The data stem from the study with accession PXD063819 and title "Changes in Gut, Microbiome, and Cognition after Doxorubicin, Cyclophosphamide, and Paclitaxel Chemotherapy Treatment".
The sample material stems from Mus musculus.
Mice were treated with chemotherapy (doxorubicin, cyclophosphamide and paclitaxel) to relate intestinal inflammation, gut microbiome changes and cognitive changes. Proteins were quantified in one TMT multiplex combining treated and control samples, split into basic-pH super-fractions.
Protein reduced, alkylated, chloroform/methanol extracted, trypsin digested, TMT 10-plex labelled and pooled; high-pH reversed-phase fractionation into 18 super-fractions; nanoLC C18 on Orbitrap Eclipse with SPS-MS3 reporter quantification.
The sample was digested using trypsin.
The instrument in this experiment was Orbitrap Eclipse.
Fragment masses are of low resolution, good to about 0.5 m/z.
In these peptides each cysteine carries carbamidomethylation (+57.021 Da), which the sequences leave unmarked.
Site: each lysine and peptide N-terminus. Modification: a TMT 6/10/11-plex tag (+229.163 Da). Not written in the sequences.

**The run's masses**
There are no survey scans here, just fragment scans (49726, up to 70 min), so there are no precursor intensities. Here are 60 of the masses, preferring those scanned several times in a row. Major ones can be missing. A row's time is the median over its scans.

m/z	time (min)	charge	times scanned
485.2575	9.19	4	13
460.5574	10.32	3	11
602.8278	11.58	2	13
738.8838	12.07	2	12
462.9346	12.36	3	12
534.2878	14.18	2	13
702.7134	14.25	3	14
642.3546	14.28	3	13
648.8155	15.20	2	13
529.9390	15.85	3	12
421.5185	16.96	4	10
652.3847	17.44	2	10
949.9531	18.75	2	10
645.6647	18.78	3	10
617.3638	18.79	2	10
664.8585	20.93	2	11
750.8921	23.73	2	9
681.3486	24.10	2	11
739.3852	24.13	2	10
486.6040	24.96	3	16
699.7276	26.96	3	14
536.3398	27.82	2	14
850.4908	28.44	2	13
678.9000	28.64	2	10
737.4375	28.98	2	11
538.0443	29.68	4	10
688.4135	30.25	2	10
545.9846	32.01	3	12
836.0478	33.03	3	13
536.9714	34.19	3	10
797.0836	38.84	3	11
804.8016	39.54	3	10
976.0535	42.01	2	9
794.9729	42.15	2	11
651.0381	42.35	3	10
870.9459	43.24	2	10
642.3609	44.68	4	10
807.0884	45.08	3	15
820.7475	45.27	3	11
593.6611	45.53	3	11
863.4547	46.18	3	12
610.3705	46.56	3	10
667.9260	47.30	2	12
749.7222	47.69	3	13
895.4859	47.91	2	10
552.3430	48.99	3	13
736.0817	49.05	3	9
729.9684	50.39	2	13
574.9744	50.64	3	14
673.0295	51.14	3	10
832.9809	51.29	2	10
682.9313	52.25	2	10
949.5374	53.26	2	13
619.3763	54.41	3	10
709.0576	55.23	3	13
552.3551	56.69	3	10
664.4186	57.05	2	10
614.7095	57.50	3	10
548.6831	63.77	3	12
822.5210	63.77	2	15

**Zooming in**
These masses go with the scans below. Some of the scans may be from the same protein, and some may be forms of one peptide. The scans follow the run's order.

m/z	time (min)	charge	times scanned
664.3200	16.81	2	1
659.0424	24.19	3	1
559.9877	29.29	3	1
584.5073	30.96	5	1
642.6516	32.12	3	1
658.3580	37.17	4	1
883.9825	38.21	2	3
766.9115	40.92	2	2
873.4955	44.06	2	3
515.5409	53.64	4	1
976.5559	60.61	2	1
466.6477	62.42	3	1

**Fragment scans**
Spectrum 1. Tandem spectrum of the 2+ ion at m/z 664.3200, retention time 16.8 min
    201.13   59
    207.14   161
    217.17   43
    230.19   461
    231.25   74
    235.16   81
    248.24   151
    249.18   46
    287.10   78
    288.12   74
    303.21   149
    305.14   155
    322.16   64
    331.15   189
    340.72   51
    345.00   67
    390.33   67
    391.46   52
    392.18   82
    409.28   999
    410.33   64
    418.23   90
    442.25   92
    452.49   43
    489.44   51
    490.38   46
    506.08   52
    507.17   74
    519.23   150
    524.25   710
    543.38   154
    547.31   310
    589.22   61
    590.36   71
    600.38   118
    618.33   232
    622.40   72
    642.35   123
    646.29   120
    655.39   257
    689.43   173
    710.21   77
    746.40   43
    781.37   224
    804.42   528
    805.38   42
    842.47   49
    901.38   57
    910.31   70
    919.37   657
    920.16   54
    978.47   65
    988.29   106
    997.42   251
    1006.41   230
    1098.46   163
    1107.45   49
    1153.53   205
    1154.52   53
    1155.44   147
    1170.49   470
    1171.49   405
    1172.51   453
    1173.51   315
Interpreted peaks:
y_2	322.16
y_3	409.28
y_4	524.25
y_6	710.21
y_7	781.37
y_8	910.31
y_9	997.42
b_1	331.15
b_2	418.23
b_3	547.31
b_4	618.33
b_5	689.43
b_6	804.42
b_7	919.37
b_8	1006.41
b_9	1153.53
y_2-NH3	305.14
y_3-NH3	392.18
y_4-NH3	507.17
b_4-H2O	600.38
b_7-H2O	901.38
a_1	303.21
a_2	390.33
a_3	519.23
a_4	590.36
a_8	978.47
p-H2O^2	655.39
y_3 iso1	410.33
b_6 iso1	805.38
b_9 iso1	1154.52
Proposed sequence: TSEAADDSFR (firm, 99%)
Source protein: Chondroitin sulfate proteoglycan 4 (Cspg4, Q8VHY0)

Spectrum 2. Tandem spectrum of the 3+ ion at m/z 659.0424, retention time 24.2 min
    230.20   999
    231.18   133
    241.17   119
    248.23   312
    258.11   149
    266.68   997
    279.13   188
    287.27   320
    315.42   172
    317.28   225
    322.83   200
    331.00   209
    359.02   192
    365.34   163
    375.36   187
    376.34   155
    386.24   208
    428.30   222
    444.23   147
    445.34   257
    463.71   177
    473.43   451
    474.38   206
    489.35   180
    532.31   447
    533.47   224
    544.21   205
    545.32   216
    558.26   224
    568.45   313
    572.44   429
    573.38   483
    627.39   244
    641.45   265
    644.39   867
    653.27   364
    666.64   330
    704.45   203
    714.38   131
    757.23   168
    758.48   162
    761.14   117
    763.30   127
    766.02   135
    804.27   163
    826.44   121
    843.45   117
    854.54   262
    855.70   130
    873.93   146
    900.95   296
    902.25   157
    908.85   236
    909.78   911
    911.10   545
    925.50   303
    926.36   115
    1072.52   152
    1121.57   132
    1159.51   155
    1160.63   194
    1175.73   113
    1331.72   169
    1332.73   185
Interpreted peaks:
y_2	532.31
y_2^2	266.68
y_4	704.45
y_8	1121.57
y_10	1331.72
y_10^2	666.64
y_12^2	766.02
b_1	317.28
b_2	445.34
b_3	573.38
b_3^2	287.27
b_4	644.39
b_6	854.54
b_7	925.50
b_8	1072.52
b_13^2	900.95
b_2-NH3	428.30
a_3	545.32
b_4-NH3 or b_10-H2O^2	627.39
p-H2O^3	653.27
b_6 iso1	855.70
b_7 iso1	926.36
Proposed sequence: SQQAPLAFQAGDKR (firm, 99%)
Source protein: Chondroitin sulfate proteoglycan 4 (Cspg4, Q8VHY0)

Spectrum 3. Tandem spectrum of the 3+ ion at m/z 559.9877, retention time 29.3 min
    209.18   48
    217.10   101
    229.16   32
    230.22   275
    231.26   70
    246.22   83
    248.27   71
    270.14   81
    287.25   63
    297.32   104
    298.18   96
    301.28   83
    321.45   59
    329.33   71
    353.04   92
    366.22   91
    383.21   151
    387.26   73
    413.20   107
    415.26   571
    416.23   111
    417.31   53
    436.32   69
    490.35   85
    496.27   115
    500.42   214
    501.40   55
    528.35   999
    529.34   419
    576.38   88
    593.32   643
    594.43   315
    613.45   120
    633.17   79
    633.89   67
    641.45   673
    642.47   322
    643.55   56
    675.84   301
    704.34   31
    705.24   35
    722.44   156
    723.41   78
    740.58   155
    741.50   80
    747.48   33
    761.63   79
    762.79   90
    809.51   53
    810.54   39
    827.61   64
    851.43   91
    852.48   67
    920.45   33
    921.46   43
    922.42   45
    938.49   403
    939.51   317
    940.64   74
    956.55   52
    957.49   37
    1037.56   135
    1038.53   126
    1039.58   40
Interpreted peaks:
y_2	246.22
y_3	383.21
y_4	496.27
y_5	593.32
y_5^2	297.32
y_6	722.44
y_7	851.43
y_8	938.49
y_9	1037.56
b_1	287.25
b_2	415.26
b_3	528.35
b_4	641.45
b_5	740.58
b_6	827.61
b_7	956.55
y_2-NH3	229.16
y_3-NH3	366.22
y_8-H2O	920.45
y_8-NH3	921.46
b_6-H2O	809.51
a_2	387.26
a_3	500.42
a_4	613.45
b_2 iso1	416.23
b_3 iso1	529.34
y_5 iso1	594.43
b_4 iso1	642.47
b_5 iso1	741.50
b_7 iso1	957.49
Proposed sequence: GQLLVSEEPLHAR (firm, 99%)
Source protein: Chondroitin sulfate proteoglycan 4 (Cspg4, Q8VHY0)

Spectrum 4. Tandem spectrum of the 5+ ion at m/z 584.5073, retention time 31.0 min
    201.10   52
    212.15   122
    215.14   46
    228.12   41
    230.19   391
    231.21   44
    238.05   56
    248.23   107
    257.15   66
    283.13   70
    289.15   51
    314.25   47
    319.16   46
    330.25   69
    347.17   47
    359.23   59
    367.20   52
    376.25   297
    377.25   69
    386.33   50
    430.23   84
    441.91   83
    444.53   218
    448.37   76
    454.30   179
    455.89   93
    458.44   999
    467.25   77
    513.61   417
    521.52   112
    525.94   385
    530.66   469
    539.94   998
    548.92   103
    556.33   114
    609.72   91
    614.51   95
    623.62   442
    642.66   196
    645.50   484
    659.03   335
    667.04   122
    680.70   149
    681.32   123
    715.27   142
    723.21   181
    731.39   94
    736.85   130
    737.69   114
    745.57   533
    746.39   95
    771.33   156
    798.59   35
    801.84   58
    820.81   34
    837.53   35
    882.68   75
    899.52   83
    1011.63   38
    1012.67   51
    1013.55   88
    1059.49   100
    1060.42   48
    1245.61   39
Interpreted peaks:
y_1	376.25
y_2	513.61
y_3	642.66
y_4^2	386.33
y_5	899.52
y_6	1059.49
y_7	1245.61
y_7^2	623.62
y_8^2	659.03
y_9^2	715.27
b_1	359.23
b_2	430.23
b_4^2	458.44
b_5^2	539.94
b_7^2	645.50
b_8^2	681.32
b_9^2	745.57
b_11^2	837.53
y_5-NH3	882.68
y_6^2 or a_3	530.66
b_9-H2O^2 or b_9-NH3^2	736.85
y_1 iso1	377.25
y_6 iso1	1060.42
Proposed sequence: EAQKYPNAELAWCQEEHK (firm, 99%)
Source protein: 2-oxoglutarate dehydrogenase complex component E1 (Ogdh, Q60597)

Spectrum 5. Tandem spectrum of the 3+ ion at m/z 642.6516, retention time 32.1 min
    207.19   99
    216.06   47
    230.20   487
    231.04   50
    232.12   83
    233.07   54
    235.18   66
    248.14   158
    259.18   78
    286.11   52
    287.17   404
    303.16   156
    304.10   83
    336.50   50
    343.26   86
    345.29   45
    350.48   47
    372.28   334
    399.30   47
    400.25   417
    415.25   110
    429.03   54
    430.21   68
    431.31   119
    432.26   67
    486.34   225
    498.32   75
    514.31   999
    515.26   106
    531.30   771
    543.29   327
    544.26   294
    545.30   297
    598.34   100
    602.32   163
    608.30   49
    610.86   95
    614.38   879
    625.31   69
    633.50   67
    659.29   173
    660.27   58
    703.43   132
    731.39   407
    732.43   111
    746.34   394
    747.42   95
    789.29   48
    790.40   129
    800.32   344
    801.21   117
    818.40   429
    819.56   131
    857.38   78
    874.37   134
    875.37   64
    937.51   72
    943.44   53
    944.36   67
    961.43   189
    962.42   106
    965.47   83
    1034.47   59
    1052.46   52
Interpreted peaks:
y_2	232.12
y_3	303.16
y_4	431.31
y_4^2	216.06
y_5	544.26
y_6	659.29
y_7	746.34
y_8	874.37
y_9	961.43
y_11^2	598.34
b_1	343.26
b_2	430.21
b_3	545.30
b_4	602.32
b_5	731.39
b_6	818.40
b_7	965.47
b_8	1052.46
y_3-NH3	286.11
y_8-NH3	857.38
y_9-H2O	943.44
b_6-H2O	800.32
b_8-H2O	1034.47
b_10-H2O^2	625.31
a_6	790.40
a_7	937.51
y_6 iso1	660.27
b_5 iso1	732.43
y_7 iso1	747.42
b_6-H2O iso1	801.21
b_6 iso1	819.56
y_8 iso1	875.37
y_9 iso1	962.42
Proposed sequence: LSDGESFSQSDLQAGR (firm, 99%)
Source protein: Chondroitin sulfate proteoglycan 4 (Cspg4, Q8VHY0)

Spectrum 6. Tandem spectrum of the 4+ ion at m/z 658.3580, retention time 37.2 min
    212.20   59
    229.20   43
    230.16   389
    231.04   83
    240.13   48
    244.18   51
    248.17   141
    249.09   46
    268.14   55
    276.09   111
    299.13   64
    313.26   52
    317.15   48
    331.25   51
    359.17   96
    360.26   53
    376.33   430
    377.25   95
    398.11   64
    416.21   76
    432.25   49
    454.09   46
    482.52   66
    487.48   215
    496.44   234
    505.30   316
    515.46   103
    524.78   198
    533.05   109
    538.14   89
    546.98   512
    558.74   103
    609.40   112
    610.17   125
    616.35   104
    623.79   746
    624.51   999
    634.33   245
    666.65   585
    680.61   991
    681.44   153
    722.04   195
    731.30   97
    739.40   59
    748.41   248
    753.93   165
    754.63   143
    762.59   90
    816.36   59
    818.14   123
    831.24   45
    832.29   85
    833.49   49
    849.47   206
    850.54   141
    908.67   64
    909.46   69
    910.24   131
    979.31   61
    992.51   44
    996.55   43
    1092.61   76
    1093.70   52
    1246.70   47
Interpreted peaks:
y_1	376.33
y_2	505.30
y_3	634.33
y_4	748.41
y_5	849.47
y_6	996.55
b_4^2	496.44
b_5	1092.61
b_5^2	546.98
b_7	1246.70
b_7^2	623.79
b_8^2	680.61
b_9^2	753.93
b_10^2	818.14
y_1-NH3	359.17
y_3-H2O	616.35
y_4-NH3	731.30
y_1 iso1	377.25
y_5 iso1	850.54
b_5 iso1	1093.70
Proposed sequence: QKFETPGIM[Oxidation]QFTNEEK (firm, 99%)
Source protein: 2-oxoglutarate dehydrogenase complex component E1 (Ogdh, Q60597)

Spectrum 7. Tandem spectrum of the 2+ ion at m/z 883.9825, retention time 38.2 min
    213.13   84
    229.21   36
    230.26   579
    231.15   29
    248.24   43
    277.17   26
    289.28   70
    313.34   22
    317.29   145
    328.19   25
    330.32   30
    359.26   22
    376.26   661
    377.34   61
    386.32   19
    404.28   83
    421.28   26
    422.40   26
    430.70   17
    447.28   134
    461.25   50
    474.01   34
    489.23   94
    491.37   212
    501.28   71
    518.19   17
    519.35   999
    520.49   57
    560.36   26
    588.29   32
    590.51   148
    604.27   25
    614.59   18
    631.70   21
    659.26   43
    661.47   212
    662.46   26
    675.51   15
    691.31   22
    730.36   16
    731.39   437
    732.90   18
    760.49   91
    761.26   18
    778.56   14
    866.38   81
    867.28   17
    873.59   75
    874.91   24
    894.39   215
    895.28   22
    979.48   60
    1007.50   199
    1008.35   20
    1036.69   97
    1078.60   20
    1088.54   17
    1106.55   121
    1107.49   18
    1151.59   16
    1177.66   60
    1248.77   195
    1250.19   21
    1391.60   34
Interpreted peaks:
y_3	590.51
y_4	661.47
y_5	760.49
y_6	873.59
y_7	1036.69
y_9	1248.77
b_1	317.29
b_2	404.28
b_3	519.35
b_5	731.39
b_6	894.39
b_7	1007.50
b_8	1106.55
b_9	1177.66
b_11	1391.60
y_1-NH3	359.26
b_2-H2O	386.32
b_3-H2O	501.28
a_1	289.28
a_4	588.29
a_6	866.38
a_7	979.48
a_8	1078.60
a_2 or y_1	376.26
y_2 or a_3	491.37
b_3 iso1	520.49
y_4 iso1	662.46
b_6 iso1	895.28
b_7 iso1	1008.35
b_8 iso1	1107.49
Proposed sequence: SSDPDYLVAVDK (firm, 99%)
Source protein: Beta-galactosidase (Glb1, P23780)

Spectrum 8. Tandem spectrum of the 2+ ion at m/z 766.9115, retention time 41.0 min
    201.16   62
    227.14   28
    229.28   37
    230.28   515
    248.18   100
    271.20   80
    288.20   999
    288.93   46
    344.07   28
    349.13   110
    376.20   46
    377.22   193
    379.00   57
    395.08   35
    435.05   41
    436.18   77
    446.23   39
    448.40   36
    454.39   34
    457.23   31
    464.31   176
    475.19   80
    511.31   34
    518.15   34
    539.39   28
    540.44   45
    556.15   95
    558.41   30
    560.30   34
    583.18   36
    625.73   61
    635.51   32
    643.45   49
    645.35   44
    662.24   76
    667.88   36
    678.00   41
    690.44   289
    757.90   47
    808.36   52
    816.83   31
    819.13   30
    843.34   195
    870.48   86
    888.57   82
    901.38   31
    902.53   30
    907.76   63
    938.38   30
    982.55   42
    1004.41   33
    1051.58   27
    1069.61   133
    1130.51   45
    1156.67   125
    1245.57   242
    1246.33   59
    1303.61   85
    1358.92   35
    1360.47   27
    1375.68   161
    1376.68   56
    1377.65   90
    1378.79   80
Interpreted peaks:
y_2	288.20
y_5	645.35
y_7	843.34
y_9	1069.61
y_10	1156.67
b_1	377.22
b_2	464.31
b_4	690.44
b_6	888.57
b_8	1130.51
b_9	1245.57
y_2-NH3	271.20
y_9-H2O	1051.58
b_2-H2O	446.23
b_6-H2O	870.48
a_1	349.13
p-H2O^2	757.90
Proposed sequence: FSPEPTLEDIR (firm, 99%)
Source protein: dCTP pyrophosphatase 1 (Dctpp1, Q9QY93)

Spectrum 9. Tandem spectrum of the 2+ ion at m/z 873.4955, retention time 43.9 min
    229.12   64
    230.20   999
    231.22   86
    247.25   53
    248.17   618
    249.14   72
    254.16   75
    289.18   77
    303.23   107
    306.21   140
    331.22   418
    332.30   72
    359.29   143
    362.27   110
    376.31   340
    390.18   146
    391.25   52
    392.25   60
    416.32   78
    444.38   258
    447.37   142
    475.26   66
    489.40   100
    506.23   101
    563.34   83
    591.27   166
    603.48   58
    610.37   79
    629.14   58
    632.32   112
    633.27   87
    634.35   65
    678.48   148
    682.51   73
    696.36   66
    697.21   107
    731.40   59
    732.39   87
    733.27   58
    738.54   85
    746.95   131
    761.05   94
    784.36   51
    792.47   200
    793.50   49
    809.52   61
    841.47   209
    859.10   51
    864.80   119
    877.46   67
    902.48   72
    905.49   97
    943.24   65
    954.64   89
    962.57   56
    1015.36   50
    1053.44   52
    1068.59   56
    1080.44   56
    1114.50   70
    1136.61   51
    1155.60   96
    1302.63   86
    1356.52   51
Interpreted peaks:
y_1	376.31
y_2	447.37
y_3	610.37
y_5	784.36
y_6	841.47
y_7	954.64
y_8	1068.59
y_9	1155.60
y_10	1302.63
b_1	331.22
b_2	444.38
b_3	591.27
b_4	678.48
b_5	792.47
b_6	905.49
b_7	962.57
b_9	1136.61
y_1-NH3	359.29
a_1	303.23
a_2	416.32
a_3	563.34
a_6	877.46
p-H2O^2	864.80
b_5 iso1	793.50
Proposed sequence: TLFSNLGSSYAK (firm, 99%)
Source protein: Protein FAM3D (Fam3d, P97805)

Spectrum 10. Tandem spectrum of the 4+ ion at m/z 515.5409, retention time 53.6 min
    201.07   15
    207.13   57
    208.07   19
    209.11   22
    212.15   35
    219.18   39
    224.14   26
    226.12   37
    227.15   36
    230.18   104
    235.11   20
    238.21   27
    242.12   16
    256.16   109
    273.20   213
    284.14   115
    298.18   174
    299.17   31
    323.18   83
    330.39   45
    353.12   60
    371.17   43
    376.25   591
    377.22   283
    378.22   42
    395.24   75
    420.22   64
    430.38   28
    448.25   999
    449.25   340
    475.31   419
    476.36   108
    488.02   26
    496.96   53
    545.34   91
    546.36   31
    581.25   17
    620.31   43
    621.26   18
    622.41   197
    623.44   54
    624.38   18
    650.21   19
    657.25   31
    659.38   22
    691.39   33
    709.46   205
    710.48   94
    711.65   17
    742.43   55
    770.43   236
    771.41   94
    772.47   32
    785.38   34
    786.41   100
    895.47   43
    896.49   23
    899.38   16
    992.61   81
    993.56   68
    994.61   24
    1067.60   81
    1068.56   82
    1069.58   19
Interpreted peaks:
y_1	376.25
y_2	475.31
y_2^2	238.21
y_3	622.41
y_4	709.46
y_5	895.47
y_6	992.61
y_6^2	496.96
b_2	448.25
b_3	545.34
b_3^2	273.20
b_5	770.43
b_8	1067.60
y_4-H2O	691.39
a_2	420.22
a_5	742.43
b_2 iso1	449.25
y_2 iso1	476.36
b_3 iso1	546.36
y_3 iso1	623.44
y_4 iso1	710.48
b_5 iso1	771.41
y_5 iso1	896.49
Proposed sequence: FAPPQPAEPWSFVK (firm, 99%)
Source protein: Carboxylesterase 1D (Ces1d, Q8VCT4) (or a close relative)

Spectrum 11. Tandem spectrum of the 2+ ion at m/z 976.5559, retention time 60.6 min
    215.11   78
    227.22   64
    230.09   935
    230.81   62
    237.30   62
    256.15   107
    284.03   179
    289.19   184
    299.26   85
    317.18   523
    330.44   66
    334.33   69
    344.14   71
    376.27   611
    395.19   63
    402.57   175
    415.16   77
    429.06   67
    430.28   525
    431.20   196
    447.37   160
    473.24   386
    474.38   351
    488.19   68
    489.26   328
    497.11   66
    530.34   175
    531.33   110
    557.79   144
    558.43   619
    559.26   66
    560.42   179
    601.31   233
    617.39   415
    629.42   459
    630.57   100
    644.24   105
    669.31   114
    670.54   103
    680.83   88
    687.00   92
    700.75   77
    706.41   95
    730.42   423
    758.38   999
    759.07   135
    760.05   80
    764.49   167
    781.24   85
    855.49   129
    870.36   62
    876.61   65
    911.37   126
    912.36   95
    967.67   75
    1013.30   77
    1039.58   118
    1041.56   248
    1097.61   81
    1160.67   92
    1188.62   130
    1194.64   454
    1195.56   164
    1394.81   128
Interpreted peaks:
y_1	376.27
y_2	489.26
y_3	560.42
y_4	617.39
y_5	764.49
y_7	1097.61
y_8	1194.64
y_10	1394.81
b_1	317.18
b_2	430.28
b_3	558.43
b_4	629.42
b_5	758.38
b_6	855.49
b_7	1041.56
b_8	1188.62
a_1	289.19
a_3	530.34
a_4	601.31
a_5	730.42
a_8	1160.67
p-H2O^2	967.67
b_2 iso1	431.20
b_3 iso1	559.26
b_4 iso1	630.57
y_8 iso1	1195.56
Proposed sequence: SLQAEPWFFGAIK (firm, 99%)
Source protein: Tyrosine-protein kinase FRK (Frk, Q922K9)

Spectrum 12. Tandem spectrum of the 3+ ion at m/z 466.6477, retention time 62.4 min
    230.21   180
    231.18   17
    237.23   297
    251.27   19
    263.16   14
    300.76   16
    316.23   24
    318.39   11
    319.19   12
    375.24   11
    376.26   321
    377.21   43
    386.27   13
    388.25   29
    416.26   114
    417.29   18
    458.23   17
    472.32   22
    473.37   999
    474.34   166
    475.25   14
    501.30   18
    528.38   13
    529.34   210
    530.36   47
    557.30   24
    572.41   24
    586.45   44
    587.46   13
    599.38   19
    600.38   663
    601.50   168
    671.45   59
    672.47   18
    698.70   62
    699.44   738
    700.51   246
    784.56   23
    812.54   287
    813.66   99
Interpreted peaks:
y_1	376.26
y_2	473.37
y_2^2	237.23
y_3	586.45
b_1	416.26
b_2	529.34
b_3	600.38
b_5	812.54
a_1	388.25
a_3	572.41
b_4 or y_4	699.44
y_1 iso1	377.21
b_1 iso1	417.29
y_2 iso1	474.34
b_2 iso1	530.36
y_3 iso1	587.46
b_3 iso1	601.50
b_5 iso1	813.66
Proposed sequence: WLAVLLPK (firm, 99%)
Source protein: Beta-galactosidase (Glb1, P23780)

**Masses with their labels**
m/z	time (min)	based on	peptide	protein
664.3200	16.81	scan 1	TSEAADDSFR	Cspg4
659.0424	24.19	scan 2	SQQAPLAFQAGDKR	Cspg4
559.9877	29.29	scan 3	GQLLVSEEPLHAR	Cspg4
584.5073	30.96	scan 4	EAQKYPNAELAWCQEEHK	Ogdh
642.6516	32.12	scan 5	LSDGESFSQSDLQAGR	Cspg4
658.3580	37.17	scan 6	QKFETPGIM[Oxidation]QFTNEEK	Ogdh
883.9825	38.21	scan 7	SSDPDYLVAVDK	Glb1
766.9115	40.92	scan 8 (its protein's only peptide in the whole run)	FSPEPTLEDIR	Dctpp1 (rests on one peptide)
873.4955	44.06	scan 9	TLFSNLGSSYAK	Fam3d
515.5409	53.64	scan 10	FAPPQPAEPWSFVK	Ces1d (or a close relative)
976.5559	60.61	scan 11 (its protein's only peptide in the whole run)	SLQAEPWFFGAIK	Frk (rests on one peptide)
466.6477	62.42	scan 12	WLAVLLPK	Glb1

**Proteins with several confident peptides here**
- Scans 1, 2, 3 and 5: 4 peptides of Chondroitin sulfate proteoglycan 4 (Cspg4, Q8VHY0). These scans cover residues 235-248, 846-861, 870-879 and 1763-1775 of its 2327 residues.
- Scans 4 and 6: 2 peptides of 2-oxoglutarate dehydrogenase complex component E1 (Ogdh, Q60597). These scans cover residues 236-251 and 944-961 of its 1023 residues.
- Scans 7 and 12: 2 peptides of Beta-galactosidase (Glb1, P23780). These scans cover residues 150-169 of its 647 residues.